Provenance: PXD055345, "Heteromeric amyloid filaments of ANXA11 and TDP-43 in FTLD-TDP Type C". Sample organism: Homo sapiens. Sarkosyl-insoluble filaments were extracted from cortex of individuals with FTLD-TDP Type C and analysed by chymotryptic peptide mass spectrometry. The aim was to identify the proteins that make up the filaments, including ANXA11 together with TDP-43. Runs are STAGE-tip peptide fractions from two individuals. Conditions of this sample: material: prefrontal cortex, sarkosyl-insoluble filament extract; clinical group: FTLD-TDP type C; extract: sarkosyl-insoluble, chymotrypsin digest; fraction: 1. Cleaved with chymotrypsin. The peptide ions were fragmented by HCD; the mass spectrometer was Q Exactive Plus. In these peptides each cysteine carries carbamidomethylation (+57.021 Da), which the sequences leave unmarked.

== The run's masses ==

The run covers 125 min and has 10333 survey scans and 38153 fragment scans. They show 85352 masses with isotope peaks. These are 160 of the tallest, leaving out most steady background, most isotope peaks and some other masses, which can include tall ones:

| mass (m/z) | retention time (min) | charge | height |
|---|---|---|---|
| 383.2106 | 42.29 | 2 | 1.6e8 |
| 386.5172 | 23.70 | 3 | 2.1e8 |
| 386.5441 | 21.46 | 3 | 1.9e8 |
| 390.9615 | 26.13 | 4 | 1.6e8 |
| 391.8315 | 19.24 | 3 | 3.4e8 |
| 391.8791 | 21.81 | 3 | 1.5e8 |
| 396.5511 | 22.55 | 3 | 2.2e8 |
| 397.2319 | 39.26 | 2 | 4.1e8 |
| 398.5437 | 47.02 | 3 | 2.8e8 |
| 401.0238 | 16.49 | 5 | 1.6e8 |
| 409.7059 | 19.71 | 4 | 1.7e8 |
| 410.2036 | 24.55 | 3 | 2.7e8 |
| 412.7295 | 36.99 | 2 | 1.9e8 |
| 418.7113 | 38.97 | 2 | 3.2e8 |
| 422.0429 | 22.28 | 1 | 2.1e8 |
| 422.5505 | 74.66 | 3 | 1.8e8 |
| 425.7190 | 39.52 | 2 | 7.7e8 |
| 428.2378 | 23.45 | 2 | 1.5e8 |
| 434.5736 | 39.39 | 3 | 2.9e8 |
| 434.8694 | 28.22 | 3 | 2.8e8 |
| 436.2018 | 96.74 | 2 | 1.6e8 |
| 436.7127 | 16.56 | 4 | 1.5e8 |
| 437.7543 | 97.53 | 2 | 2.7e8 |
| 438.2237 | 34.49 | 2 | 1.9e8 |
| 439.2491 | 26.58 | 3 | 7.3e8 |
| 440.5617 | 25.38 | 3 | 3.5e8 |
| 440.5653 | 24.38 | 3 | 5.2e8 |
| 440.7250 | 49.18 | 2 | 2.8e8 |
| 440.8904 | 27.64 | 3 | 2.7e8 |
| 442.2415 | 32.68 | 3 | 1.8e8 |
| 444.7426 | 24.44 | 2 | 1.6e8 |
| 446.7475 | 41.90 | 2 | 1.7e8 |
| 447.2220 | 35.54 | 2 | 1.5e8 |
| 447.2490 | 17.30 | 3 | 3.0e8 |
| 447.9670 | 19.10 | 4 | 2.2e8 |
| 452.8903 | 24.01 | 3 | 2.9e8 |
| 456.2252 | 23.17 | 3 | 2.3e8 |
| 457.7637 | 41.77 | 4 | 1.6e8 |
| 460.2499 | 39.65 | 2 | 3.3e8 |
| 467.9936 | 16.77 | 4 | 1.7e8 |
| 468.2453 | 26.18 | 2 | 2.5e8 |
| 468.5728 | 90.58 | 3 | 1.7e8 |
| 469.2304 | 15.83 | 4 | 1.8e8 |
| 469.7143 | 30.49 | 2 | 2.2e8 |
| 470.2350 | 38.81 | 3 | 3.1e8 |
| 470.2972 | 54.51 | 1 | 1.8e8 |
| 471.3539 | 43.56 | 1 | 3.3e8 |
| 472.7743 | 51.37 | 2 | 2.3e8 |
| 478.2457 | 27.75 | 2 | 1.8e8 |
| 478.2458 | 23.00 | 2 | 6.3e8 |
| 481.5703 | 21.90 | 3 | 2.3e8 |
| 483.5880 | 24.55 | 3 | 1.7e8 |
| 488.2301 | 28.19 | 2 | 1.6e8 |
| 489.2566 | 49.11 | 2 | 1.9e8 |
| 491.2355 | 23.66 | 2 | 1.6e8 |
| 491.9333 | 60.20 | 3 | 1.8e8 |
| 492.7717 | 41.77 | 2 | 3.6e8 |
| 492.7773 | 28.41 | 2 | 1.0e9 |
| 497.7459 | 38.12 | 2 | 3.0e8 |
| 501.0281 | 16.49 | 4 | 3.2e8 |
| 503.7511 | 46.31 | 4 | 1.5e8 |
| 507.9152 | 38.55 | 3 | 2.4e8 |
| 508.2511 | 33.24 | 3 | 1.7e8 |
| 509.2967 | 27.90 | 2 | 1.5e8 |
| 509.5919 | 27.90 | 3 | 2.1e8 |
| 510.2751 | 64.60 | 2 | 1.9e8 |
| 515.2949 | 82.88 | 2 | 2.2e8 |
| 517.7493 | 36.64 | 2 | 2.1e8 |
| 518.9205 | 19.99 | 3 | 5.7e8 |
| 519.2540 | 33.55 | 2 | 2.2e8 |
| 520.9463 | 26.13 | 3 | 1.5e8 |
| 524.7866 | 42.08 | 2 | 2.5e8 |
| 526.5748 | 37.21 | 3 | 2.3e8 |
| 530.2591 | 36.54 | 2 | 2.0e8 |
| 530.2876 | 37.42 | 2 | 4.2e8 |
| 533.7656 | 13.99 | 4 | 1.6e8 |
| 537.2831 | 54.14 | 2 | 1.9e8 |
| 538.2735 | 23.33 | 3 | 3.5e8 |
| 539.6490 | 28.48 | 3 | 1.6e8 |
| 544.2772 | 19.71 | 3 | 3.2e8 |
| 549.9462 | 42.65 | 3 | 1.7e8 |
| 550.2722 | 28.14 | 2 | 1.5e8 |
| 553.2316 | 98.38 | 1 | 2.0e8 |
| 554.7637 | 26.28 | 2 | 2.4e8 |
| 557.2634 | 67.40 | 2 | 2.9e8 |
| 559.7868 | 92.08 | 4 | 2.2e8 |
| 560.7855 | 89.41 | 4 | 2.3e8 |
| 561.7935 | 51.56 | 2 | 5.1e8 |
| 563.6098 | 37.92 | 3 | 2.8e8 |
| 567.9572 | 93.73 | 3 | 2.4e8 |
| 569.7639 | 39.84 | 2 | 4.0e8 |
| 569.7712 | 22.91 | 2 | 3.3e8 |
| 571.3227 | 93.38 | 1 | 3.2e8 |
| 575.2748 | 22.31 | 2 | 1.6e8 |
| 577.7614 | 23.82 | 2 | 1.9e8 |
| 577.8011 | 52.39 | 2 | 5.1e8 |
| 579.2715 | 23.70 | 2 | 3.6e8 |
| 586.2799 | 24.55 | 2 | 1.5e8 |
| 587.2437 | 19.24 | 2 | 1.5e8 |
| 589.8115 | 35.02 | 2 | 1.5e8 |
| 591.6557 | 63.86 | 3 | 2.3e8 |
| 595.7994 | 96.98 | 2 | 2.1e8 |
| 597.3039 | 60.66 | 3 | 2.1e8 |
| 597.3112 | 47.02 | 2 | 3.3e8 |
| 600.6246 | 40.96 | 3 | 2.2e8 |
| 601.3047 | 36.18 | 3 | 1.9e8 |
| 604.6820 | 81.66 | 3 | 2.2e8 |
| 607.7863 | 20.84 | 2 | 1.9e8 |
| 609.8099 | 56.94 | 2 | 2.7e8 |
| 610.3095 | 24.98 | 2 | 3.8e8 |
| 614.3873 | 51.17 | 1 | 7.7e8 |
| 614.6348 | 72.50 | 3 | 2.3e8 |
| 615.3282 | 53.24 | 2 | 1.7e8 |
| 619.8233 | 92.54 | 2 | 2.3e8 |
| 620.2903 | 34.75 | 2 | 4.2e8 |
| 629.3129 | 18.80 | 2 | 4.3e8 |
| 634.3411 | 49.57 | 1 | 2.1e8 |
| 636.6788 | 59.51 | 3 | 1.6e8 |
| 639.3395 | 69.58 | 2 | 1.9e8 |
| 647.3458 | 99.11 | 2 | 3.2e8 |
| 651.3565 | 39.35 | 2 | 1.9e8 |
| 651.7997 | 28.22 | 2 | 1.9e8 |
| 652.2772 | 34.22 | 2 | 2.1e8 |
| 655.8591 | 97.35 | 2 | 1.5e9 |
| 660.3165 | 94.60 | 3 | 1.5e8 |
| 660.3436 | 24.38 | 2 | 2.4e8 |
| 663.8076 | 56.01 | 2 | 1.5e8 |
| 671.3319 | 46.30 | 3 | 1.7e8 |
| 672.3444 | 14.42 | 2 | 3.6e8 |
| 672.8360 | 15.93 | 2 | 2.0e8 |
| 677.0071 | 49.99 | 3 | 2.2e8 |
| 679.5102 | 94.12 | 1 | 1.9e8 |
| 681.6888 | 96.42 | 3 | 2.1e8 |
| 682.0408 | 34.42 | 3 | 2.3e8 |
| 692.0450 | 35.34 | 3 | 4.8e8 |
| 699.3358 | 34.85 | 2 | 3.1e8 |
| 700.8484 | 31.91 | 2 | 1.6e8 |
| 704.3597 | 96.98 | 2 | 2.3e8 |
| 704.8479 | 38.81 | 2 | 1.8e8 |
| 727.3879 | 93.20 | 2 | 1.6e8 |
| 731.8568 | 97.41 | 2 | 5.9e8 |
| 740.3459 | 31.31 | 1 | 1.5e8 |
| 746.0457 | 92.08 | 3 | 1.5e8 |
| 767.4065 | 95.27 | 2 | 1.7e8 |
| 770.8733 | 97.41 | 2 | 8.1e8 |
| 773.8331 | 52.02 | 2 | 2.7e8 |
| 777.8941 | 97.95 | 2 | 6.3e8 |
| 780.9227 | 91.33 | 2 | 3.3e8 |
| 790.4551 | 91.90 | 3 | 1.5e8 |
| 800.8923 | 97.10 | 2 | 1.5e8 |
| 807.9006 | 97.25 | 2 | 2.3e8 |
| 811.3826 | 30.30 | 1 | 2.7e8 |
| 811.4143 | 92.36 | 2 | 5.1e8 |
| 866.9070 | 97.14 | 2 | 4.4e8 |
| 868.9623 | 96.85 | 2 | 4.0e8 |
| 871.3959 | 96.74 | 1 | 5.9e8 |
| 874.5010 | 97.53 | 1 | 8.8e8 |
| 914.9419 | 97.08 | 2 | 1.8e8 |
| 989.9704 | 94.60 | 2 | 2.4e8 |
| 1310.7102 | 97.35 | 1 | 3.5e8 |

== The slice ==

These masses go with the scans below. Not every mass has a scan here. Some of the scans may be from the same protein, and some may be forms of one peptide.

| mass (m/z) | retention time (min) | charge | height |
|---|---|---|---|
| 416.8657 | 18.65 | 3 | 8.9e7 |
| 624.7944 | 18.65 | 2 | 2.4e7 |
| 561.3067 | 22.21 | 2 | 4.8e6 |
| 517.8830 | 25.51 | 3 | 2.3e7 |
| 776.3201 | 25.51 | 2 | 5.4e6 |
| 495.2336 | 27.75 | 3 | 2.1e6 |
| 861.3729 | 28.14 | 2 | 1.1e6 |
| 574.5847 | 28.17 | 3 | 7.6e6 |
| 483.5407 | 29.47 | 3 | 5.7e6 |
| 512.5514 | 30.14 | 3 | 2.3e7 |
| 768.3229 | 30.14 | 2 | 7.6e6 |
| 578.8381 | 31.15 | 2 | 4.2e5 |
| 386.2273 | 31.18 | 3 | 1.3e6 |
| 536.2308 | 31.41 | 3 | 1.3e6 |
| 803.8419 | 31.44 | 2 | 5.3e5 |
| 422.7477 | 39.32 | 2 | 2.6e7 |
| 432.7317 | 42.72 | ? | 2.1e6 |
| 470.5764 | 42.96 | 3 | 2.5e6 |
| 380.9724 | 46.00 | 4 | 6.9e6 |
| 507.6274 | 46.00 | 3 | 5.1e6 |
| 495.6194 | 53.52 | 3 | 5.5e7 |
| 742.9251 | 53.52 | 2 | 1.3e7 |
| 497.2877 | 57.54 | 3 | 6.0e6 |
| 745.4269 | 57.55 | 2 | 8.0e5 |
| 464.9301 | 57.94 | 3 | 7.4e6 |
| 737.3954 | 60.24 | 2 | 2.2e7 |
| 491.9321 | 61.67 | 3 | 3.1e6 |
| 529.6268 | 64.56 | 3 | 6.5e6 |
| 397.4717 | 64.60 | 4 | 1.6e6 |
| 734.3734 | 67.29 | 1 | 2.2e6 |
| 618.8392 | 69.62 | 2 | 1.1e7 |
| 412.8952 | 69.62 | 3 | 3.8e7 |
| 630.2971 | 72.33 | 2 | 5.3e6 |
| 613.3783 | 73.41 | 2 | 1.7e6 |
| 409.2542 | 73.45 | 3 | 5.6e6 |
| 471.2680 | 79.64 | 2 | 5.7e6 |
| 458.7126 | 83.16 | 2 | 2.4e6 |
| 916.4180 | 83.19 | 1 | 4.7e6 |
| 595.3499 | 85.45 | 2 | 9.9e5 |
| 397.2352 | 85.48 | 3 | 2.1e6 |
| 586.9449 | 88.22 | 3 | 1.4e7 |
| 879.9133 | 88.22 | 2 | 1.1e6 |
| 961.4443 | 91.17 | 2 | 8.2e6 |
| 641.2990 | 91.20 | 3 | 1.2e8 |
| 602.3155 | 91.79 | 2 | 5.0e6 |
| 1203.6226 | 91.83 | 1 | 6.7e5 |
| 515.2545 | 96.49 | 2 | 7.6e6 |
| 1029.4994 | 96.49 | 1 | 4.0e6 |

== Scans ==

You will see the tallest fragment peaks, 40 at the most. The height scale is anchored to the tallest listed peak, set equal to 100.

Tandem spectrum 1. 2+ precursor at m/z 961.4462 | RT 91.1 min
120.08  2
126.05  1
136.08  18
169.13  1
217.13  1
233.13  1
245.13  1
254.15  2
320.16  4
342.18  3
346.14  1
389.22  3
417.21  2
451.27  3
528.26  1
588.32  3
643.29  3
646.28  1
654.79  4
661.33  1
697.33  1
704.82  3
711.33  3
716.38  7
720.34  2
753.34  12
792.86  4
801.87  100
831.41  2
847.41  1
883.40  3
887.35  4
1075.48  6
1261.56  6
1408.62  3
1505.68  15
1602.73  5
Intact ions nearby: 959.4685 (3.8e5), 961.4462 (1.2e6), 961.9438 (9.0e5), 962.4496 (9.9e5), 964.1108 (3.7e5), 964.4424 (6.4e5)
Peak assignments:
ion	m/z
immonium F	120.08
immonium Y	136.08
int. PF-CO	217.13
int. PF	245.13
b3	320.16
int. PPF	342.18
a4	389.22
b4	417.21
y3	451.27
int. PPFW	528.26
y4	588.32
int. PPFWD	643.29
b6	661.33
y10++	704.82
y5	716.38
y11++	753.34
y12-H2O++	792.86
y12++	801.87
y6	831.41
b7	847.41
y13++	883.40
y8	1075.48
y9	1261.56
y10	1408.62
y11	1505.68
y12	1602.73
Match: VGYPPFWDEDQHRLY
Match probability: 99%

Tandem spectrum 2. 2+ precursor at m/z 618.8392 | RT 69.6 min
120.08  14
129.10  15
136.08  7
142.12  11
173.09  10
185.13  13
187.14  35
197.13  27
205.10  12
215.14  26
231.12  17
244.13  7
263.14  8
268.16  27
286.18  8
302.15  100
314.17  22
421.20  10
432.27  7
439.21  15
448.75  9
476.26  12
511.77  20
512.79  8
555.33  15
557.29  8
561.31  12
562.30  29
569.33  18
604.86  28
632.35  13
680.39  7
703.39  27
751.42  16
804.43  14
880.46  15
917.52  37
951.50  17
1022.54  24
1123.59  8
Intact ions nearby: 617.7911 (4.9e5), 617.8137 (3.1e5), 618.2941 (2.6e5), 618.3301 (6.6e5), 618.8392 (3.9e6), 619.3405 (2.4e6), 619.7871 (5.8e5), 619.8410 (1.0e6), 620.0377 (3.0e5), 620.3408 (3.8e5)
Peak assignments:
ion	m/z
int. TA	173.09
int. AL	185.13
a2	187.14
b2-H2O	197.13
y1	205.10
b2	215.14
int. TAA	244.13
b3-H2O	268.16
b3	286.18
y2	302.15
int. EAL	314.17
y3-H2O	421.20
y3	439.21
y8++	476.26
y9++	511.77
b6	557.29
y10++	562.30
y5	680.39
y6	751.42
y7	880.46
b9-H2O	917.52
y8	951.50
y9	1022.54
y10	1123.59
Match: ITAAEALKHPW
Match probability: 99%

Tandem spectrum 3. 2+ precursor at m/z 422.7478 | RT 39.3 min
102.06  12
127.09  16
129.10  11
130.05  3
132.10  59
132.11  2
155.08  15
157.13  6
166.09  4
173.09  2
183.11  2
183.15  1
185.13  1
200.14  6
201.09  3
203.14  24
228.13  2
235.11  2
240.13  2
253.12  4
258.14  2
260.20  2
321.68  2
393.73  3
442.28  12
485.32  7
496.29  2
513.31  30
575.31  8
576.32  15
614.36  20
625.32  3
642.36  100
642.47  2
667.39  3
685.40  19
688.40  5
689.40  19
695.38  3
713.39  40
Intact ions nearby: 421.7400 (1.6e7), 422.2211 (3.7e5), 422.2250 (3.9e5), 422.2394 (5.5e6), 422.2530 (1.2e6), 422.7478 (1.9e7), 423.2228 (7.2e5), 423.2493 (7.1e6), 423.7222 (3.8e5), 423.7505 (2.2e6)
Peak assignments:
ion	m/z
immonium E	102.06
y1	132.10
int. TA-H2O	155.08
int. TA	173.09
y2-H2O	185.13
int. AE	201.09
y2	203.14
b6++	321.68
b4	442.28
a5	485.32
b5-NH3	496.29
b5	513.31
a6	614.36
b6-NH3	625.32
b6	642.36
a7	685.40
b7-H2O	695.38
b7	713.39
Match: RITAAEAL
Match probability: 95%

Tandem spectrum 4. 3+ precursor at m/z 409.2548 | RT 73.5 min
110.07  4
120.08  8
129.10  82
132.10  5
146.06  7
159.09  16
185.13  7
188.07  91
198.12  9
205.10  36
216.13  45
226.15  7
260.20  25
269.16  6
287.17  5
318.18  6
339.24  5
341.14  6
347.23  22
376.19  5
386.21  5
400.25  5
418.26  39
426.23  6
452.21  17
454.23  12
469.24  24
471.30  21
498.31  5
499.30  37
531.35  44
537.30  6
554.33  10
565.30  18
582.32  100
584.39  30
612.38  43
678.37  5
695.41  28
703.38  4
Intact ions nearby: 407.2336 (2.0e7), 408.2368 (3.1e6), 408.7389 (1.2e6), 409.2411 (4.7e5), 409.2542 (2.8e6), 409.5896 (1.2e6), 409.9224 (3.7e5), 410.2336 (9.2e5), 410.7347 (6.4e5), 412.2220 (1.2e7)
Peak assignments:
ion	m/z
y1	132.10
b2	226.15
y2	260.20
int. ASK-H2O	269.16
int. ASK	287.17
int. PEN	341.14
y3	347.23
y4-H2O	400.25
y4	418.26
b4-NH3	452.21
int. PENL	454.23
b4	469.24
y5	531.35
a5	554.33
b5-NH3	565.30
b5	582.32
b6-NH3	678.37
b6	695.41
Match: KPENLLLASKL
Match probability: 99%

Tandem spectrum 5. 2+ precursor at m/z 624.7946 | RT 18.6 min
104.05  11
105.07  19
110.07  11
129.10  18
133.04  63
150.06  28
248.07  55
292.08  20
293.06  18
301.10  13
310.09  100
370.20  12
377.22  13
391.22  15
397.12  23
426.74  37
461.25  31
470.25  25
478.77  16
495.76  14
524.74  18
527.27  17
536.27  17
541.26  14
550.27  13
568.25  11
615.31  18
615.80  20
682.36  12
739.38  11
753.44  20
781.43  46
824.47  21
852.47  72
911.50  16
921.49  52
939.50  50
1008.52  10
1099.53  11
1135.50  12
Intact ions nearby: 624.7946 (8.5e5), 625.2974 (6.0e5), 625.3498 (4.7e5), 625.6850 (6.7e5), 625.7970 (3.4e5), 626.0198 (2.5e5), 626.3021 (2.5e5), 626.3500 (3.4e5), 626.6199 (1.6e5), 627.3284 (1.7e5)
Peak assignments:
ion	m/z
immonium M	104.05
immonium H	110.07
immonium C(cam)	133.04
y1	150.06
int. SC	248.07
y2-H2O	292.08
y2	310.09
b7++	391.22
y3	397.12
b8++	426.74
b9-H2O++	461.25
b9++	470.25
y9++	524.74
b10-H2O++	541.26
b10++	550.27
y10++	568.25
b6	682.36
a7	753.44
b7	781.43
a8	824.47
b8	852.47
b9-H2O	921.49
b9	939.50
b10	1099.53
y10	1135.50
Match: ISHRSTVASCM
Match probability: 99%

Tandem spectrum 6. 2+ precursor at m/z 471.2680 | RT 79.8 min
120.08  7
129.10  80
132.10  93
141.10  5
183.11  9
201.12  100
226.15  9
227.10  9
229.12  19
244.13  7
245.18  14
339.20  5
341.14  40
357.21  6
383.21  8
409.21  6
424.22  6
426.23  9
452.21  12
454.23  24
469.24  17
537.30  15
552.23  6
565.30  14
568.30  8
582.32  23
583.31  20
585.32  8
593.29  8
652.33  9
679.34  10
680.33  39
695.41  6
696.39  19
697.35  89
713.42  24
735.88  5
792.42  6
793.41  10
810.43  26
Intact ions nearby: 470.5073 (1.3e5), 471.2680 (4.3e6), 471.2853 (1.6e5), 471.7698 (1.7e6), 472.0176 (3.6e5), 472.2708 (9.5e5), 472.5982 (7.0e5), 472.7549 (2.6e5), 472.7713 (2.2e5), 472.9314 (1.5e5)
Peak assignments:
ion	m/z
y1	132.10
a2	201.12
int. KP	226.15
int. PE	227.10
b2	229.12
y2	245.18
b3-H2O	339.20
int. PEN	341.14
b3	357.21
int. PENI	454.23
int. KPEN	469.24
b5-H2O	565.30
y5-NH3	568.30
b5	583.31
y5	585.32
b6-H2O	679.34
b6-NH3	680.33
y6-H2O	695.41
y6-NH3	696.39
b6	697.35
y6	713.42
b7-H2O	792.42
b7-NH3	793.41
b7	810.43
Match: DLKPENIL
Match probability: 25%
Other contenders: DLKPENLL (25%); DIKPENIL (25%); DIKPENLL (10%)

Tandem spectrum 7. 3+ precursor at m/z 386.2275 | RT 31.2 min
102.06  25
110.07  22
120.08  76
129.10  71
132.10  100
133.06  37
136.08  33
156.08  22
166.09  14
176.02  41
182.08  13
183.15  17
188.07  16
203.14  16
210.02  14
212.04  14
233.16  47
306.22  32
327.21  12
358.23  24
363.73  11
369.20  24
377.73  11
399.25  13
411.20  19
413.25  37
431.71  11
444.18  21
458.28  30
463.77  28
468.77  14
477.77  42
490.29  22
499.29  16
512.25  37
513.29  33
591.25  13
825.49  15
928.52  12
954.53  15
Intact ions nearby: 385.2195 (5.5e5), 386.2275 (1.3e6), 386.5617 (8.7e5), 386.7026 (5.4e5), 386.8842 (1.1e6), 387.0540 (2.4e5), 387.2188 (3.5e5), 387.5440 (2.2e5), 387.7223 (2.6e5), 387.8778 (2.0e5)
Against scan 3, this peptide measures about 312.18 Da heavier. The peaks in common include scan 3's y1 and y2. Shifted by that mass, divided by the ion's charge: scan 3's b5 to 825.49 (b8 here), b6 to 954.53 (b9 here), b6++ to 477.77 (b9++ here).
Peak assignments:
ion	m/z
immonium E	102.06
y1	132.10
y2	203.14
b7++	377.73
b8++	413.25
b9-H2O++	468.77
b9++	477.77
b10++	513.29
b8	825.49
b9	954.53
Match: PSKRITAAEAL
Match probability: 85%
Other contenders: LKRAADVAEAL (5%)

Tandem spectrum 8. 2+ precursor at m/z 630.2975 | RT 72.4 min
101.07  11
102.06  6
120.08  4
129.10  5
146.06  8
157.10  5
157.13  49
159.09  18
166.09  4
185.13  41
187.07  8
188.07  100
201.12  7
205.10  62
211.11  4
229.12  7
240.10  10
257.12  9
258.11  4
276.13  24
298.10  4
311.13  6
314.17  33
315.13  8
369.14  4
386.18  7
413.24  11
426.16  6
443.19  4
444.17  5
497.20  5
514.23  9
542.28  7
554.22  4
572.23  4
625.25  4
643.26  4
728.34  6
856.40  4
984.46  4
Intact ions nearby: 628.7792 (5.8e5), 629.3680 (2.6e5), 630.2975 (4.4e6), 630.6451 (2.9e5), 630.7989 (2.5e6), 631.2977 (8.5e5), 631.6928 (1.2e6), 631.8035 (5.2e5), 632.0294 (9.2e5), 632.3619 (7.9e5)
Peak assignments:
ion	m/z
immonium Q	101.07
immonium E	102.06
a2	157.13
immonium W	159.09
b2	185.13
int. EG	187.07
int. EV-CO	201.12
y1	205.10
int. EV-H2O	211.11
int. EV	229.12
int. QQ	257.12
y2	276.13
b3	314.17
int. GEQ	315.13
y3-H2O	386.18
b4	413.24
int. EGEQ	444.17
b5	542.28
b7	728.34
b8	856.40
b9	984.46
Match: AIEVEGEQQAW
Match probability: 99%

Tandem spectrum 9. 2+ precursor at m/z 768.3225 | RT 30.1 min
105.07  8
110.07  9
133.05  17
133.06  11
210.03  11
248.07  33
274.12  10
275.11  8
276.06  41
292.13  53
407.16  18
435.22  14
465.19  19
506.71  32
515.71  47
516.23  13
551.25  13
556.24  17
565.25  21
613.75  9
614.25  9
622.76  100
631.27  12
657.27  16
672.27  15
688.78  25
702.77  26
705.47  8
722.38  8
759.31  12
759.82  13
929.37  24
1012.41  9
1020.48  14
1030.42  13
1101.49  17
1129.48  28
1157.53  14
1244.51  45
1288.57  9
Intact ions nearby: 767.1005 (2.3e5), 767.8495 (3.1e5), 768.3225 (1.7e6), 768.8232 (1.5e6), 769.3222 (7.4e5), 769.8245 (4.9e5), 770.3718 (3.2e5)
Peak assignments:
ion	m/z
y2-H2O	274.12
int. DC	276.06
y2	292.13
y3	407.16
b7++	465.19
b8-H2O++	506.71
b8++	515.71
b9-H2O++	556.24
b9++	565.25
b10-H2O++	613.75
b10-NH3++	614.25
b10++	622.76
b5	672.27
b11++	702.77
parent-H2O++	759.31
parent-NH3++	759.82
b7	929.37
b8-H2O	1012.41
y8	1020.48
b8	1030.42
a9	1101.49
b9	1129.48
y9	1157.53
b10	1244.51
y10	1288.57
Match: SCMHRQETVDCL
Match probability: 99%

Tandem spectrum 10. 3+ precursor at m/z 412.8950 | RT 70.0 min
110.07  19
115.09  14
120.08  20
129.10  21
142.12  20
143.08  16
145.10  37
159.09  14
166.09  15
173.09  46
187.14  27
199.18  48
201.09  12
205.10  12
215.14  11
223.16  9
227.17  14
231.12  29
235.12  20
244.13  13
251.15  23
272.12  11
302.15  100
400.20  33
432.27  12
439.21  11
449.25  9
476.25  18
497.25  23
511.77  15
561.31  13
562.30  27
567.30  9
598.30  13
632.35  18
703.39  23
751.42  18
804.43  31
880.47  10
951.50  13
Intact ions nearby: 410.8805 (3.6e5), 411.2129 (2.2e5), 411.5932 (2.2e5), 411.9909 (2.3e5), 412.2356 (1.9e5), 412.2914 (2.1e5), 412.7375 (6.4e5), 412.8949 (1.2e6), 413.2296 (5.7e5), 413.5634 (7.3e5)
Same neutral mass as scan 2, at another charge and at about the same time. The peaks in common include scan 2's y2, y3, y6, y7, y8, y8++, y9++ and y10++.
Peak assignments:
ion	m/z
immonium H	110.07
immonium W	159.09
a2	187.14
y1	205.10
b2	215.14
int. TAA	244.13
int. AAE	272.12
y2	302.15
y3	439.21
y8++	476.25
y9++	511.77
y10++	562.30
y4	567.30
y6	751.42
y7	880.47
y8	951.50
Match: ITAAEALKHPW
Match probability: 99%

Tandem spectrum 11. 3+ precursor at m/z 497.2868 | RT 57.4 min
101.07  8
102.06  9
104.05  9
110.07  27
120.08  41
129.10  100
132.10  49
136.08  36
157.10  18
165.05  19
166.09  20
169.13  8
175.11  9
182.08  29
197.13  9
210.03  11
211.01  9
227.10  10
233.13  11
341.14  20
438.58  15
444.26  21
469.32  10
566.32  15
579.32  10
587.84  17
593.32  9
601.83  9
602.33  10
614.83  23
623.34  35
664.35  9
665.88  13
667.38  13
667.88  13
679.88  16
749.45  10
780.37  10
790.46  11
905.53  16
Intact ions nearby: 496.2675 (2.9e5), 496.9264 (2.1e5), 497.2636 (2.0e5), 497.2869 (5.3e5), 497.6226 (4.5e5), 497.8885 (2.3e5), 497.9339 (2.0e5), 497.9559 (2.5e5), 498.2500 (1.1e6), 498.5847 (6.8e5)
Peak assignments:
ion	m/z
immonium E	102.06
immonium H	110.07
a2	129.10
y1	132.10
b2	157.10
int. PE	227.10
int. PEN	341.14
b10++	566.32
b11-NH3++	614.83
b11++	623.34
b6	664.35
y11++	667.38
y11++ isotope	667.88
b12++	679.88
b8	905.53
Match: GVVHRDLKPENLL
Match probability: 95%
Other contenders: GVVHRDLKPENIL (5%)

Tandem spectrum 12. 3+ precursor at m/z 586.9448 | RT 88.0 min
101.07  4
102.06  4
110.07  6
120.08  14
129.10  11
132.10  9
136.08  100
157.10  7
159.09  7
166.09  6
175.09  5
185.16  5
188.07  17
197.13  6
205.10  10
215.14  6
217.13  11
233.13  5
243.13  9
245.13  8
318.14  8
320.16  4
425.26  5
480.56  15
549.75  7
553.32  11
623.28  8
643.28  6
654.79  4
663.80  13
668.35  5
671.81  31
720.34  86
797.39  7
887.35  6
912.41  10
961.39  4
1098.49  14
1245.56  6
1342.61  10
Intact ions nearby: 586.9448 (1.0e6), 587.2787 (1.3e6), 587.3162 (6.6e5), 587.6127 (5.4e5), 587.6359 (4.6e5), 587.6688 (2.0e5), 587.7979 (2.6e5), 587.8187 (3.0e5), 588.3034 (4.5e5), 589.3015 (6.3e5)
Against scan 1, the neutral mass is about 163.07 Da lighter. Shared peaks include that scan's b3. Shifted by that mass: that scan's y4 to 425.26 (y3 here), y5 to 553.32 (y4 here), y6 to 668.35 (y5 here), y8 to 912.41 (y7 here), y9 to 1098.49 (y8 here).
Peak assignments:
ion	m/z
immonium Q	101.07
immonium E	102.06
immonium H	110.07
immonium F	120.08
a2	129.10
y1	132.10
immonium Y	136.08
b2	157.10
immonium W	159.09
int. PF-CO	217.13
int. PF	245.13
int. GYP	318.14
b3	320.16
y3	425.26
y11+++	480.56
y8++	549.75
y4	553.32
y9++	623.28
int. PPFWD	643.28
y5	668.35
y10++	671.81
y11++	720.34
y6	797.39
y7	912.41
y8	1098.49
y9	1245.56
y10	1342.61
Match: VGYPPFWDEDQHRL
Match probability: 99%

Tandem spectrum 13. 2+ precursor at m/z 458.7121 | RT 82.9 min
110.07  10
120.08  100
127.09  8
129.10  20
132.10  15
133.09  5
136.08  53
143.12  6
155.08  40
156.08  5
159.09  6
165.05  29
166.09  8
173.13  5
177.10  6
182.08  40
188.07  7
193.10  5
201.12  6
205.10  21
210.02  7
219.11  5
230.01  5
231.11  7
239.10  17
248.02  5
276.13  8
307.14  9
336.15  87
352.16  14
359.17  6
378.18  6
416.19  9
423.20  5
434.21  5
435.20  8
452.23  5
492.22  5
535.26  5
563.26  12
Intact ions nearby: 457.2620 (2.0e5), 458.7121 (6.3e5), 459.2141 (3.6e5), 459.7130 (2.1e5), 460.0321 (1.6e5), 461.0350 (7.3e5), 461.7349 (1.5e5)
Peak assignments:
ion	m/z
immonium F	120.08
int. PG-CO	127.09
immonium Y	136.08
int. PG	155.08
a2	177.10
y1	182.08
b2	205.10
int. FA	219.11
y2	239.10
int. GFA	276.13
y3	336.15
b3	352.16
b4	423.20
b6-H2O	563.26
Match: FGFAGTPGY
Match probability: 99%

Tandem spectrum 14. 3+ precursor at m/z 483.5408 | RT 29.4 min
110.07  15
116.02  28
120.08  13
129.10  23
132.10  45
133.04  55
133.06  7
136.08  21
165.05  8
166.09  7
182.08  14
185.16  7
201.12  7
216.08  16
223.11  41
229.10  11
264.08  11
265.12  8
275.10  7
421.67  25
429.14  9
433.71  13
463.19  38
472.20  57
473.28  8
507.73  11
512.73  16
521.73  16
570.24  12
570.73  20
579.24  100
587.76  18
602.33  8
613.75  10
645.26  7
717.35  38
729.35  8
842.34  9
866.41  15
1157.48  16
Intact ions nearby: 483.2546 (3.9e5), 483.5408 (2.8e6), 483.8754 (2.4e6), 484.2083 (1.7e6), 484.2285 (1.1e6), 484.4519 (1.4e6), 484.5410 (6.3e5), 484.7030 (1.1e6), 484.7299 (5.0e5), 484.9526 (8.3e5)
Relative to scan 9, this peptide measures about 87.03 Da lighter. Moved by the same mass, divided by the ion's charge: that scan's b7 to 842.34 (b6 here), b7++ to 421.67 (b6++ here), b8++ to 472.20 (b7++ here), b9++ to 521.73 (b8++ here), b10 to 1157.48 (b9 here).
Peak assignments:
ion	m/z
immonium H	110.07
y1	132.10
a1	133.04
int. TV	201.12
a2	264.08
b6++	421.67
b3	429.14
b7-H2O++	463.19
b7++	472.20
b8-H2O++	512.73
b8++	521.73
b9-H2O++	570.24
b9-NH3++	570.73
b9++	579.24
b6	842.34
b9	1157.48
Match: CMHRQETVDCL
Match probability: 99%

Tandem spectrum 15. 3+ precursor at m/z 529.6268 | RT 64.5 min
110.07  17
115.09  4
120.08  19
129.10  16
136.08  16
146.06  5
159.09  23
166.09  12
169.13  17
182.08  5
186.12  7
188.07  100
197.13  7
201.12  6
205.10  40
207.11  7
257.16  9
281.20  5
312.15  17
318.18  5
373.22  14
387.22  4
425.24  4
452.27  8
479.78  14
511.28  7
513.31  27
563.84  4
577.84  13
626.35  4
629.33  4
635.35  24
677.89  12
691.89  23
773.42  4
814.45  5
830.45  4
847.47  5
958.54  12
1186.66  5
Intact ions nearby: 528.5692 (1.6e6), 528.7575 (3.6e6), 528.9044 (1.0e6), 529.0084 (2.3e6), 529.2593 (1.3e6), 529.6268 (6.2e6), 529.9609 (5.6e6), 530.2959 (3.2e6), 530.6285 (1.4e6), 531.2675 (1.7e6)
Peak assignments:
ion	m/z
immonium Y	136.08
immonium W	159.09
int. PV-CO	169.13
int. GK	186.12
int. PV	197.13
y1	205.10
b4++	257.16
int. PVD	312.15
y2	318.18
b6++	387.22
int. PVDI	425.24
b8++	479.78
b4	513.31
b10++	577.84
b11-H2O++	626.35
y5	629.33
b11++	635.35
b12++	691.89
b6	773.42
y7	814.45
b7	830.45
b8	958.54
Match: LRKDPYGKPVDIW
Match probability: 50%
Other contenders: LRKDPYGKPVDLW (50%)

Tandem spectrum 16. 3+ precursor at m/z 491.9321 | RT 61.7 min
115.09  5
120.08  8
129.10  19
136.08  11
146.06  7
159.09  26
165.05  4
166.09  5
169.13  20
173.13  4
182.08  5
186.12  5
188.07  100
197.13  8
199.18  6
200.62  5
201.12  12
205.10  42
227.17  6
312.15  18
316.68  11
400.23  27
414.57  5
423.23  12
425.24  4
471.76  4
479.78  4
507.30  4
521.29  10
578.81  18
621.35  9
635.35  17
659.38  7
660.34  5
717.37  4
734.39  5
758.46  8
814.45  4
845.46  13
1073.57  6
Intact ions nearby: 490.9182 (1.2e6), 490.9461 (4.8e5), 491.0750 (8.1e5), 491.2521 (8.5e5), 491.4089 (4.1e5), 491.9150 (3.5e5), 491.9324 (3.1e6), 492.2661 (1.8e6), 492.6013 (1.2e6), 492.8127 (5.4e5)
Peak assignments:
ion	m/z
immonium Y	136.08
immonium W	159.09
int. PV-CO	169.13
int. GK	186.12
int. PV	197.13
b3++	200.62
y1	205.10
int. PVD	312.15
b3	400.23
b7++	423.23
int. PVDI	425.24
b8++	471.76
b9++	521.29
b10++	578.81
b11++	635.35
b5	660.34
b6	717.37
y7	814.45
b7	845.46
Match: RKDPYGKPVDIW
Match probability: 50%
Other contenders: RKDPYGKPVDLW (50%)

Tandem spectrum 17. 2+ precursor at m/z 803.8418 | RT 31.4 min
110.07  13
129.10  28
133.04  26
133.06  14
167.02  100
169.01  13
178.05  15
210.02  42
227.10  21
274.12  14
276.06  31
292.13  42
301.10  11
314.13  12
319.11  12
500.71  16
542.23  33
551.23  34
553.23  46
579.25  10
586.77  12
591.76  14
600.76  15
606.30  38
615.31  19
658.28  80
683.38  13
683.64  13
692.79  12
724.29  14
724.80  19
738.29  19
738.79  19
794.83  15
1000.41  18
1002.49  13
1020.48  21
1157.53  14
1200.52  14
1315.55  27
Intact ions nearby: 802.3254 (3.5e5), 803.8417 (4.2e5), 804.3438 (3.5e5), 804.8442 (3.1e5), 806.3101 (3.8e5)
Relative to scan 9, this peptide measures about 71.04 Da heavier. The peaks in common include scan 9's y2, y8 and y9. Moved by the same mass, divided by the ion's charge: that scan's b7 to 1000.41 (b8 here), b7++ to 500.71 (b8++ here), b8++ to 551.23 (b9++ here), b9 to 1200.52 (b10 here), b9++ to 600.76 (b10++ here).
Peak assignments:
ion	m/z
immonium H	110.07
immonium C(cam)	133.04
y2-H2O	274.12
int. DC	276.06
y2	292.13
b3-H2O	301.10
b3	319.11
b8++	500.71
b9-H2O++	542.23
b9++	551.23
b10-H2O++	591.76
b10++	600.76
b11++	658.28
y11++	724.80
b12++	738.29
b12++ isotope	738.79
parent-H2O++	794.83
b8	1000.41
y8	1020.48
y9	1157.53
b10	1200.52
b11	1315.55
Match: ASCMHRQETVDCL
Match probability: 99%

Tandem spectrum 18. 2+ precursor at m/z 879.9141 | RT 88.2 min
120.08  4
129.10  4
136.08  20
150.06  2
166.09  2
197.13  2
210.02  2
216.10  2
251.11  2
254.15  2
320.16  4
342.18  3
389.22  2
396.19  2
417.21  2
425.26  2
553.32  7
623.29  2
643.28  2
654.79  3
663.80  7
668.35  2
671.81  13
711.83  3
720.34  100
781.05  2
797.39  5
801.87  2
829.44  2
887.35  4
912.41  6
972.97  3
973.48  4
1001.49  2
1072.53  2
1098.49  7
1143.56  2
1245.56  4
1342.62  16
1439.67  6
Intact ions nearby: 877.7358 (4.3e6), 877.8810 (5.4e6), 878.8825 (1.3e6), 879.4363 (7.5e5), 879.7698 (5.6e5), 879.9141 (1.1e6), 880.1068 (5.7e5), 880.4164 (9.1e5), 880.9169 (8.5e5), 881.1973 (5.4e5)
The same neutral mass as scan 12, in a different charge state and at about the same time. The peaks in common include scan 12's y6, y7, y8, y9, y9++, y10, y10++ and y11++.
Peak assignments:
ion	m/z
immonium F	120.08
a2	129.10
immonium Y	136.08
b3	320.16
int. PPF	342.18
a4	389.22
b4	417.21
y3	425.26
y4	553.32
y9++	623.29
int. PPFWD	643.28
y5	668.35
y10++	671.81
y11-NH3++	711.83
y11++	720.34
y6	797.39
y12++	801.87
y7	912.41
y8	1098.49
y9	1245.56
y10	1342.62
y11	1439.67
Match: VGYPPFWDEDQHRL
Match probability: 99%

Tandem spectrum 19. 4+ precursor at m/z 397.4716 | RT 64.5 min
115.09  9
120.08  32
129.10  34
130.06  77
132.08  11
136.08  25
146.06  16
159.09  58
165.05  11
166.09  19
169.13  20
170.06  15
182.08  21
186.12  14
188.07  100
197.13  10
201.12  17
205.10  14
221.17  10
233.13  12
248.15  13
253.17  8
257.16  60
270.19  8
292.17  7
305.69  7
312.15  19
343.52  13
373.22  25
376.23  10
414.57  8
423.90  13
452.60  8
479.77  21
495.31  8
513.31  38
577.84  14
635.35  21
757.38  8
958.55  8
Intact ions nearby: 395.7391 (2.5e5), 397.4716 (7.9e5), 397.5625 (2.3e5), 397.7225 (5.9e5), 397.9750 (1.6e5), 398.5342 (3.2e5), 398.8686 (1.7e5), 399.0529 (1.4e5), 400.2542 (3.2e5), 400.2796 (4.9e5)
Peak assignments:
ion	m/z
immonium Y	136.08
immonium W	159.09
y1	205.10
b4-H2O++	248.15
b2-NH3	253.17
b4++	257.16
b2	270.19
b5++	305.69
int. PVD	312.15
b11+++	423.90
b8++	479.77
b4-H2O	495.31
b4	513.31
b10++	577.84
b11++	635.35
b8	958.55
Match: LRKDPYGKPVDIW
Match probability: 50%
Other contenders: LRKDPYGKPVDLW (50%)

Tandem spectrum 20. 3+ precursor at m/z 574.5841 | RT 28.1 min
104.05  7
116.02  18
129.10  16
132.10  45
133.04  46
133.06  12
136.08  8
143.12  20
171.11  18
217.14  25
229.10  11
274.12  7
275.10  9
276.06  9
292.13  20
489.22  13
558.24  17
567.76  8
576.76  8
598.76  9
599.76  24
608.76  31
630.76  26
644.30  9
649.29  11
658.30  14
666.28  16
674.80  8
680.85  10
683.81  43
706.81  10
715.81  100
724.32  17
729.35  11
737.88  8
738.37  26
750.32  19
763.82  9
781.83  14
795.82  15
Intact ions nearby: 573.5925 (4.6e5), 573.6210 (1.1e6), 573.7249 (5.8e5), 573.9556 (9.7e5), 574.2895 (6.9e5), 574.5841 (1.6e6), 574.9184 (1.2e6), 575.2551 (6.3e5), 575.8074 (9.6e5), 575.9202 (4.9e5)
Against scan 17, this peptide measures about 115.06 Da heavier. Shared peaks include that scan's y2. Moved by the same mass, divided by the ion's charge: scan 17's b8++ to 558.24 (b9++ here), b9++ to 608.76 (b10++ here), b10++ to 658.30 (b11++ here), b11++ to 715.81 (b12++ here), b12++ to 795.82 (b13++ here).
Peak assignments:
ion	m/z
immonium M	104.05
y1	132.10
immonium C(cam)	133.04
a2	143.12
b2	171.11
y2-H2O	274.12
int. DC	276.06
y2	292.13
b9++	558.24
b10-H2O++	599.76
b10++	608.76
b11-H2O++	649.29
b11++	658.30
b12-H2O++	706.81
b12++	715.81
b13++	795.82
Match: VASCM[+15.9949]HRQETVDCL
Match probability: 90%

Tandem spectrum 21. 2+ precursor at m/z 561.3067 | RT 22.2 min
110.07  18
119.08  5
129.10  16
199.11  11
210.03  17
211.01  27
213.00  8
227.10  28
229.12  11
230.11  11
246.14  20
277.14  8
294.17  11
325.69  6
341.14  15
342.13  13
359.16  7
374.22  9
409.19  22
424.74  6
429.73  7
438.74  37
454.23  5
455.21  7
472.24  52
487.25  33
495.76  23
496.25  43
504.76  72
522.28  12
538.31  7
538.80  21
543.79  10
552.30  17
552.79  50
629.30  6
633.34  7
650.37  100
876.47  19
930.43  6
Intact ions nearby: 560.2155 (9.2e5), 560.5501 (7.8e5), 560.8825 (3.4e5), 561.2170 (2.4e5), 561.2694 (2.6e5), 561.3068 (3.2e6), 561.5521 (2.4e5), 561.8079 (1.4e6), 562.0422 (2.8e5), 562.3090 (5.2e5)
Peak assignments:
ion	m/z
immonium H	110.07
int. PE-CO	199.11
int. PE	227.10
y2-NH3	229.12
y2	246.14
b2-NH3	277.14
b2	294.17
b5++	325.69
int. PEN	341.14
b6++	374.22
b3	409.19
b7-H2O++	429.73
b7++	438.74
y4-H2O	454.23
y4-NH3	455.21
y4	472.24
b8-NH3++	487.25
b8++	495.76
b4	522.28
parent-H2O++	552.30
parent-NH3++	552.79
b5-NH3	633.34
b5	650.37
b7	876.47
Match: HRDLKPENL
Match probability: 40%
Other contenders: HRDIKPENI (40%); HRDIKPENL (15%); HRDLKPENI (5%)

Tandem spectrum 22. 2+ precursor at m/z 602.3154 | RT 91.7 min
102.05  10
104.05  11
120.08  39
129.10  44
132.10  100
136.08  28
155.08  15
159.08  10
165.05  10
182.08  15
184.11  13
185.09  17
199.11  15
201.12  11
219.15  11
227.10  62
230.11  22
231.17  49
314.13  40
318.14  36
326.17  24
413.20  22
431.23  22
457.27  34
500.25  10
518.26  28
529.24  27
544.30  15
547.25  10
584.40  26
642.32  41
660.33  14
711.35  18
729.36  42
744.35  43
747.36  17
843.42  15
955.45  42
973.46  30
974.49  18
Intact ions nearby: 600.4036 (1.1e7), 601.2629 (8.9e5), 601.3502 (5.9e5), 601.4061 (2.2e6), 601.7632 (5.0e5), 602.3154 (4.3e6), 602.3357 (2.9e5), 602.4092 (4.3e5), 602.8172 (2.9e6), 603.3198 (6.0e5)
Peak assignments:
ion	m/z
immonium E	102.05
y1	132.10
immonium Y	136.08
int. PG	155.08
int. GT	159.08
int. SP	185.09
int. TP	199.11
int. LS	201.12
int. PE	227.10
b3	230.11
y2	231.17
int. SPE	314.13
int. PGY	318.14
int. PEV	326.17
int. SPEV	413.20
int. PGYL	431.23
y4	457.27
int. PGYLS	518.26
b6-H2O	529.24
y5	544.30
b6	547.25
b7-H2O	642.32
b7	660.33
b8-H2O	729.36
b8	747.36
b10-H2O	955.45
b10	973.46
Match: AGTPGYLSPEVL
Match probability: 99%

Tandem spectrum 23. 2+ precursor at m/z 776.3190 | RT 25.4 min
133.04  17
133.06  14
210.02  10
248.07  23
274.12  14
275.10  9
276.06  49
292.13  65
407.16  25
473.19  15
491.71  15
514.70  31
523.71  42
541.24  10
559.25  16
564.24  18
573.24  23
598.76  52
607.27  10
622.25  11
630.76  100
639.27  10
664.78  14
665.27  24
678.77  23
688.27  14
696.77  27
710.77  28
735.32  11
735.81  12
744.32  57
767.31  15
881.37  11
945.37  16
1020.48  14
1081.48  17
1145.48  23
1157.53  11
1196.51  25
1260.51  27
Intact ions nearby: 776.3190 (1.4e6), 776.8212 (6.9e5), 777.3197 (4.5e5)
Against scan 9, the neutral mass is about 15.99 Da heavier. The peaks in common include that scan's y2, y3, y8 and y9. Moved by the same mass, divided by the ion's charge: that scan's b5 to 688.27, b7 to 945.37, b7++ to 473.19, b8++ to 523.71, b9 to 1145.48.
Peak assignments:
ion	m/z
immonium C(cam)	133.04
b2	248.07
y2-H2O	274.12
int. DC	276.06
y2	292.13
y3	407.16
b7++	473.19
b8-H2O++	514.70
b8++	523.71
b9-H2O++	564.24
b9++	573.24
y5	607.27
b10-NH3++	622.25
b10++	630.76
b5	688.27
b11++	710.77
parent-CH4SO++	744.32
parent-H2O++	767.31
b7-CH4SO	881.37
b7	945.37
y8	1020.48
b9-CH4SO	1081.48
b9	1145.48
y9	1157.53
b10-CH4SO	1196.51
b10	1260.51
Match: SCM[+15.9949]HRQETVDCL
Match probability: 99%

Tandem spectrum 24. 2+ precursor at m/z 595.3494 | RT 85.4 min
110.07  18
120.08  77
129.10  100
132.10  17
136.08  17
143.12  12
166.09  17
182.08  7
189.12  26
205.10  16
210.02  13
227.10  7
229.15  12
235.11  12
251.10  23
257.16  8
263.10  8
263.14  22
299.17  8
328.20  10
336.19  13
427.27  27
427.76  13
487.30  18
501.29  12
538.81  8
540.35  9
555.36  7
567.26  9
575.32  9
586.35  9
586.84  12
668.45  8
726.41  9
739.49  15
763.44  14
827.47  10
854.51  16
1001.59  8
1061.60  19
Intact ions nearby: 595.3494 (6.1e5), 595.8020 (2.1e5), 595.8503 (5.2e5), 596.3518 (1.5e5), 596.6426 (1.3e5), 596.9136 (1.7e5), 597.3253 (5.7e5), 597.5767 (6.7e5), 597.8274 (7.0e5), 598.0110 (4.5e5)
Peak assignments:
ion	m/z
immonium F	120.08
y1	132.10
y2	189.12
int. FG	205.10
int. DF-CO	235.11
b3	257.16
int. DF	263.10
int. GAAV	299.17
b4	328.20
y3	336.19
b5	427.27
b9++	427.76
b10++	501.29
b6	555.36
parent-H2O++	586.35
parent-NH3++	586.84
b7	668.45
b8	739.49
y7	763.44
b9	854.51
b10	1001.59
y11	1061.60
Match: KGAAVKLADFGL
Match probability: 99%

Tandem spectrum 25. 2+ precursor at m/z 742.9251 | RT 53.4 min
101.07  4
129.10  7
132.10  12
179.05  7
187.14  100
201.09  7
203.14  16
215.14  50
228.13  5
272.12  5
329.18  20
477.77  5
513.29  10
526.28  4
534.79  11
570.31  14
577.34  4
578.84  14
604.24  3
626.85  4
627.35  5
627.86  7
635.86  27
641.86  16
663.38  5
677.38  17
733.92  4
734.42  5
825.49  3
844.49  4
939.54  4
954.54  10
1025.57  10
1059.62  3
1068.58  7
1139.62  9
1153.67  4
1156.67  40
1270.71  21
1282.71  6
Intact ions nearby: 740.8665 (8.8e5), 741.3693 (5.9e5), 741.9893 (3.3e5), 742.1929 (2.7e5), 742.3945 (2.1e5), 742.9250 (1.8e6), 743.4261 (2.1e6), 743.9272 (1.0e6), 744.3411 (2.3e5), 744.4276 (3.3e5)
Against scan 7, the neutral mass is about 328.17 Da heavier. Recurring here: scan 7's y1 and y2. Moved by the same mass, divided by the ion's charge: scan 7's b8 to 1153.67 (b11 here), b8++ to 577.34 (b11++ here), b9 to 1282.71 (b12 here), b9++ to 641.86 (b12++ here), b10++ to 677.38 (b13++ here).
Peak assignments:
ion	m/z
y1	132.10
a2	187.14
int. AE	201.09
y2	203.14
b2	215.14
int. IN	228.13
int. AAE	272.12
b3	329.18
b11++	577.34
y11++	578.84
y12-H2O++	626.85
y12-H2O++ isotope	627.35
y12-H2O++ 2nd isotope	627.86
y12++	635.86
b12++	641.86
b13++	677.38
parent-H2O++	733.92
parent-H2O++ isotope	734.42
y8	844.49
y10	1059.62
b11	1153.67
y11	1156.67
y12	1270.71
b12	1282.71
Match: TINPSKRITAAEAL
Match probability: 90%
Other contenders: TINPAKRITASEAL (5%)

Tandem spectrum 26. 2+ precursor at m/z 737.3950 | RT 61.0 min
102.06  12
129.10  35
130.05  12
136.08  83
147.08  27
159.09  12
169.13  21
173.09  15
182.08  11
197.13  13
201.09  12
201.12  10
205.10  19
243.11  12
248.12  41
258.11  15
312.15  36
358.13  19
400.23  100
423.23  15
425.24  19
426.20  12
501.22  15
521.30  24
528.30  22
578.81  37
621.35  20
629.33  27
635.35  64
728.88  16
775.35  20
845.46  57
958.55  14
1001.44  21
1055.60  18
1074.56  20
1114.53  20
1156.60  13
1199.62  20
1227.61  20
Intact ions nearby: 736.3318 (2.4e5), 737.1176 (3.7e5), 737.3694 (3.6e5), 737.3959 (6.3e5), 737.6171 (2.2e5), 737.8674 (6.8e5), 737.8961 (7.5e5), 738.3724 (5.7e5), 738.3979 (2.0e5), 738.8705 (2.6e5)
Peak assignments:
ion	m/z
immonium Y	136.08
immonium W	159.09
int. PV-CO	169.13
int. PV	197.13
y1	205.10
int. PVD	312.15
b3	400.23
b7++	423.23
int. PVDI	425.24
b9++	521.30
b10++	578.81
y5	629.33
b11++	635.35
parent-NH3++	728.88
b7	845.46
y9	1074.56
b10	1156.60
Match: RKDPYGKPVDIW
Match probability: 45%
Other contenders: RKDPYGKPVDLW (45%)

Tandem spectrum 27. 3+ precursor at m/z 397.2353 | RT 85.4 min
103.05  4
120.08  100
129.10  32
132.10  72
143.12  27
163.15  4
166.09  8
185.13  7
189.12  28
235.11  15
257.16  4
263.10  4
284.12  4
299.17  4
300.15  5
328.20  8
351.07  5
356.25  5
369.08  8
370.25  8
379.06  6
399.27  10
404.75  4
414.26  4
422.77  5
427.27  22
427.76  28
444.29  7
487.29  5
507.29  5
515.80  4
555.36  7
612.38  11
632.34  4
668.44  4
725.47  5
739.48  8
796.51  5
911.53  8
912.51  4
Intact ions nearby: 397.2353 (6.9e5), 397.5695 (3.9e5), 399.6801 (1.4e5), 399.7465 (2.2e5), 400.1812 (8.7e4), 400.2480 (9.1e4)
Same neutral mass as scan 24, at another charge and at about the same time. Recurring here: scan 24's b3, b4, b5, b6, b8, b9++, y1 and y2.
Peak assignments:
ion	m/z
b3-H2O++	120.08
y1	132.10
int. LA	185.13
y2	189.12
int. DF-CO	235.11
b3	257.16
int. DF	263.10
int. GAAV	299.17
int. LAD	300.15
b4	328.20
b8++	370.25
a5	399.27
b5	427.27
b9++	427.76
b6	555.36
b8	739.48
Match: KGAAVKLADFGL
Match probability: 99%

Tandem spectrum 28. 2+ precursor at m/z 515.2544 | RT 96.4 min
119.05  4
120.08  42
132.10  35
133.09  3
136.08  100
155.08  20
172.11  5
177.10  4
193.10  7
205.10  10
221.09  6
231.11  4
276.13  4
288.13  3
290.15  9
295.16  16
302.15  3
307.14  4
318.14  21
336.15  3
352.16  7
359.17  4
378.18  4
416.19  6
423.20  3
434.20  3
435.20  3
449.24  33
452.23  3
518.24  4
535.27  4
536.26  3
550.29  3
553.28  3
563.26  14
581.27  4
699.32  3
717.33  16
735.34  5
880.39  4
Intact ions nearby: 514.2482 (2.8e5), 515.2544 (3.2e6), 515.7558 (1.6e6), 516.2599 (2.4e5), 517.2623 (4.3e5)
Relative to scan 13, this peptide measures about 113.08 Da heavier. Recurring here: that scan's b2, b3 and b4. Shifted by that mass: scan 13's y1 to 295.16 (y2 here), y3 to 449.24 (y4 here).
Peak assignments:
ion	m/z
immonium F	120.08
y1	132.10
immonium Y	136.08
int. PG	155.08
a2	177.10
int. GY-CO	193.10
b2	205.10
int. GY	221.09
int. GFA	276.13
y2	295.16
int. PGY	318.14
b3	352.16
b4	423.20
y4	449.24
y5	550.29
a6	553.28
b6-H2O	563.26
b6	581.27
b8-H2O	717.33
b8	735.34
b9-H2O	880.39
Match: FGFAGTPGYL
Match probability: 99%

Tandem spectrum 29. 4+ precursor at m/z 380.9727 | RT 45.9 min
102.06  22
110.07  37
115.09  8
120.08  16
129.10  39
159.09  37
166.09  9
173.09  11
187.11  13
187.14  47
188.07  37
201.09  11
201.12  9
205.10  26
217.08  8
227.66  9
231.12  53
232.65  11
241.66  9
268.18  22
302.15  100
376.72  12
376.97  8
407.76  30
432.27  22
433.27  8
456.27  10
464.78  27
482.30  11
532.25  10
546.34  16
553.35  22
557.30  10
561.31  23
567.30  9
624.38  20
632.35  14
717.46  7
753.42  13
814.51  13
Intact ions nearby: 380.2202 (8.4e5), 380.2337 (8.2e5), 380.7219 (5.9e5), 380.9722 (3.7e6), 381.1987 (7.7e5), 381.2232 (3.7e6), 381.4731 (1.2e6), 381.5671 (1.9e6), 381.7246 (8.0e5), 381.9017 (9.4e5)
Against scan 10, this peptide measures about 284.20 Da heavier. Recurring here: scan 10's y1, y2 and y4.
Peak assignments:
ion	m/z
immonium E	102.06
immonium H	110.07
immonium W	159.09
y1	205.10
b4-NH3++	241.66
b2-NH3	268.18
y2	302.15
parent-NH3++++	376.72
parent-NH3++++ isotope	376.97
b4-NH3	482.30
b5-NH3	553.35
y4	567.30
b6-NH3	624.38
b7-NH3	753.42
Match: KRITAAEALKHPW
Match probability: 90%

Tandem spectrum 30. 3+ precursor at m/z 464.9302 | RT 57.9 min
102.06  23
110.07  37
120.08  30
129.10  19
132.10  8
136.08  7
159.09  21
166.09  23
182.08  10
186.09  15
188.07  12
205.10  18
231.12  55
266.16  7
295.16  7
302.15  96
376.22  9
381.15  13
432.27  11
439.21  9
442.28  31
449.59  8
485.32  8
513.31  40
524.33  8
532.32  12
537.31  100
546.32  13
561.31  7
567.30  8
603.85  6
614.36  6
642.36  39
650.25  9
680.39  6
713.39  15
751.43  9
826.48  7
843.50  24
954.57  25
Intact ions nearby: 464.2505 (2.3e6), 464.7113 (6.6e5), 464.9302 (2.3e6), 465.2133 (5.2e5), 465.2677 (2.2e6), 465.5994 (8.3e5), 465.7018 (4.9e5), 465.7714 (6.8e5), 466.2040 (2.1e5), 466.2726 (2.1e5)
Against scan 29, the neutral mass is about 128.09 Da lighter. Recurring here: scan 29's y1, y2 and y4.
Peak assignments:
ion	m/z
immonium E	102.06
immonium H	110.07
immonium W	159.09
y1	205.10
int. KH	266.16
y2	302.15
y6++	376.22
y3	439.21
b4	442.28
a5	485.32
b5	513.31
b10-H2O++	537.31
b10++	546.32
y4	567.30
a6	614.36
b6	642.36
y5	680.39
b7	713.39
y6	751.43
b8	826.48
b9	954.57
Match: RITAAEALKHPW
Match probability: 99%

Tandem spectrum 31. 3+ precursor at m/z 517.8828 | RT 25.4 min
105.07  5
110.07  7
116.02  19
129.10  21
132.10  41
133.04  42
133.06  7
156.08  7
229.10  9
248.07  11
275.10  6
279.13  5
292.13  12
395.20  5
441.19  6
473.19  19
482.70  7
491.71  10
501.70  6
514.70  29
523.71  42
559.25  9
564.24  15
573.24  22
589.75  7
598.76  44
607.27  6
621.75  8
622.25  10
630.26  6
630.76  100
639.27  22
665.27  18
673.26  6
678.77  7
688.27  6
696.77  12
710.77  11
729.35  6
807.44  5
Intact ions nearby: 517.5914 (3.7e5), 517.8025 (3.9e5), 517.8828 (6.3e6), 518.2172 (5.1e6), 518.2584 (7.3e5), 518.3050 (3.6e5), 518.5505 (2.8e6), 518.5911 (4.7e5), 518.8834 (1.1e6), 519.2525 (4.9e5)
The same neutral mass as scan 23, in a different charge state and at about the same time. Shared peaks include scan 23's b5, b7++, b8++, b9++, b10++, b11++, y2 and y5.
Peak assignments:
ion	m/z
immonium H	110.07
y1	132.10
immonium C(cam)	133.04
b2	248.07
y2	292.13
b7++	473.19
b8-H2O++	514.70
b8++	523.71
b9-H2O++	564.24
b9++	573.24
y5	607.27
b10-H2O++	621.75
b10-NH3++	622.25
b10++	630.76
b5	688.27
b11++	710.77
Match: SCM[+15.9949]HRQETVDCL
Match probability: 98%

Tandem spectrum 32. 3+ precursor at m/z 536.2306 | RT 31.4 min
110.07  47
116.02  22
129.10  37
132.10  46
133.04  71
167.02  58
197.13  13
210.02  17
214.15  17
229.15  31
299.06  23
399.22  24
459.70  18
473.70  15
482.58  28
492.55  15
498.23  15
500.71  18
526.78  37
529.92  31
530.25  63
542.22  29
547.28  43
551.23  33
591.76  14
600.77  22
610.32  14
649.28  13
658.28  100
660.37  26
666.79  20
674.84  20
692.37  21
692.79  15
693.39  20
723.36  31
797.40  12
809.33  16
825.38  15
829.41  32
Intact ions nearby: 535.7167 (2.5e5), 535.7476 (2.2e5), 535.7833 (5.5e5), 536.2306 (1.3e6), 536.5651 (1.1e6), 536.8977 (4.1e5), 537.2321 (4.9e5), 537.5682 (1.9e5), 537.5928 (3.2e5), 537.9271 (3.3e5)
The same neutral mass as scan 17, at another charge and at about the same time. The peaks in common include that scan's b8++, b9++, b10++ and b11++.
Peak assignments:
ion	m/z
immonium H	110.07
y1	132.10
immonium C(cam)	133.04
b8++	500.71
b9-H2O++	542.22
b9++	551.23
b10-H2O++	591.76
b10++	600.77
b11-H2O++	649.28
b11++	658.28
Match: ASCMHRQETVDCL
Match probability: 90%

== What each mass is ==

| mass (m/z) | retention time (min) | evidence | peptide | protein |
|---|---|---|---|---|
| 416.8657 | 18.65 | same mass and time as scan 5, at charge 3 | ISHRSTVASCM | CAMK2A |
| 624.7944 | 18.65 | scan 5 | ISHRSTVASCM | CAMK2A |
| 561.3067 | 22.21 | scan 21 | HRDLKPENL (I or L uncertain) | CAMK2A (or a close relative) |
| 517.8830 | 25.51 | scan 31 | SCM[+15.9949]HRQETVDCL | CAMK2A |
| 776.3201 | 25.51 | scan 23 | SCM[+15.9949]HRQETVDCL | CAMK2A |
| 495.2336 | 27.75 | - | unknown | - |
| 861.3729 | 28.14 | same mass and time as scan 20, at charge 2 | VASCM[+15.9949]HRQETVDCL | CAMK2A |
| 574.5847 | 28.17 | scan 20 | VASCM[+15.9949]HRQETVDCL | CAMK2A |
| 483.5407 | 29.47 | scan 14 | CMHRQETVDCL | CAMK2A |
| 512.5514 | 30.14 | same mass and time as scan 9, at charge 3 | SCMHRQETVDCL | CAMK2A |
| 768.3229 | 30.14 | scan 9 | SCMHRQETVDCL | CAMK2A |
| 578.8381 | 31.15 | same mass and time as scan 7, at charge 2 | PSKRITAAEAL | CAMK2A |
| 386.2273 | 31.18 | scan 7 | PSKRITAAEAL | CAMK2A |
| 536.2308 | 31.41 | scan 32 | ASCMHRQETVDCL | CAMK2A |
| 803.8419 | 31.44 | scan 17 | ASCMHRQETVDCL | CAMK2A |
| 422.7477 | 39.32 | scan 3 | RITAAEAL | CAMK2A |
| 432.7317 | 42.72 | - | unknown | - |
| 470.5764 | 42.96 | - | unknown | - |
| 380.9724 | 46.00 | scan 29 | KRITAAEALKHPW | CAMK2A |
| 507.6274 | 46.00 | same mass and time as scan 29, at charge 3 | KRITAAEALKHPW | CAMK2A |
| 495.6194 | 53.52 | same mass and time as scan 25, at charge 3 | TINPSKRITAAEAL | CAMK2A |
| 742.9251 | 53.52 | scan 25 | TINPSKRITAAEAL | CAMK2A |
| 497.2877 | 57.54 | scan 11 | GVVHRDLKPENLL | CAMK2A (or a close relative) |
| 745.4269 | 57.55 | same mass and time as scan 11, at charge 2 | GVVHRDLKPENLL | CAMK2A (or a close relative) |
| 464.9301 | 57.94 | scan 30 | RITAAEALKHPW | CAMK2A |
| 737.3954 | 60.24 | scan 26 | RKDPYGKPVDIW (I or L uncertain) | CAMK2A (or a close relative) |
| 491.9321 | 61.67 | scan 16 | RKDPYGKPVDIW (I or L uncertain) | CAMK2A (or a close relative) |
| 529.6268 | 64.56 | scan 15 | LRKDPYGKPVDIW (I or L uncertain) | CAMK2A (or a close relative) |
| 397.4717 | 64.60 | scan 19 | LRKDPYGKPVDIW (I or L uncertain) | CAMK2A (or a close relative) |
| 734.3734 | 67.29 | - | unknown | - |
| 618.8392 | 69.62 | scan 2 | ITAAEALKHPW | CAMK2A |
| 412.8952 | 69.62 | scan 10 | ITAAEALKHPW | CAMK2A |
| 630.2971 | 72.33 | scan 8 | AIEVEGEQQAW | CAMK2A |
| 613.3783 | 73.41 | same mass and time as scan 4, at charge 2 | KPENLLLASKL | CAMK2A |
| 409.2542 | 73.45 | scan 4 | KPENLLLASKL | CAMK2A |
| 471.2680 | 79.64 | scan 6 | DLKPENIL (only a guess) | CAMK2A (or a close relative), if the peptide is right |
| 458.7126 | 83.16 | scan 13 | FGFAGTPGY | CAMK2A (or a close relative) |
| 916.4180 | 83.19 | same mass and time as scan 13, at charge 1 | FGFAGTPGY | CAMK2A (or a close relative) |
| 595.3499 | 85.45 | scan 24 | KGAAVKLADFGL | CAMK2A (or a close relative) |
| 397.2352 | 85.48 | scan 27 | KGAAVKLADFGL | CAMK2A (or a close relative) |
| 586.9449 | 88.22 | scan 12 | VGYPPFWDEDQHRL | CAMK2A (or a close relative) |
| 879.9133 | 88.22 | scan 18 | VGYPPFWDEDQHRL | CAMK2A (or a close relative) |
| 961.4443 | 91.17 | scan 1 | VGYPPFWDEDQHRLY | CAMK2A (or a close relative) |
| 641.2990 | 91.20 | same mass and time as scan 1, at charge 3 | VGYPPFWDEDQHRLY | CAMK2A (or a close relative) |
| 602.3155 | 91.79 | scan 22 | AGTPGYLSPEVL | CAMK2A (or a close relative) |
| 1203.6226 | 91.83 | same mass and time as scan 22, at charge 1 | AGTPGYLSPEVL | CAMK2A (or a close relative) |
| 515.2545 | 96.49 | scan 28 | FGFAGTPGYL | CAMK2A (or a close relative) |
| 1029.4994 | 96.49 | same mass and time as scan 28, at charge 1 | FGFAGTPGYL | CAMK2A (or a close relative) |

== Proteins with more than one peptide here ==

- Scans 1, 2, 3, 4, 5, 7, 8, 9, 10, 11, 12, 13, 14, 15, 16, 17, 18, 19, 20, 21, 22, 23, 24, 25, 26, 27, 28, 29, 30, 31 and 32: 23 peptides of Calcium/calmodulin-dependent protein kinase type II subunit alpha (CAMK2A, Q9UQM7). These scans cover residues 130-197, 208-222 and 253-290 of its 478 residues. 10 of the peptides could also come from a close relative. Scan 6 may belong here too.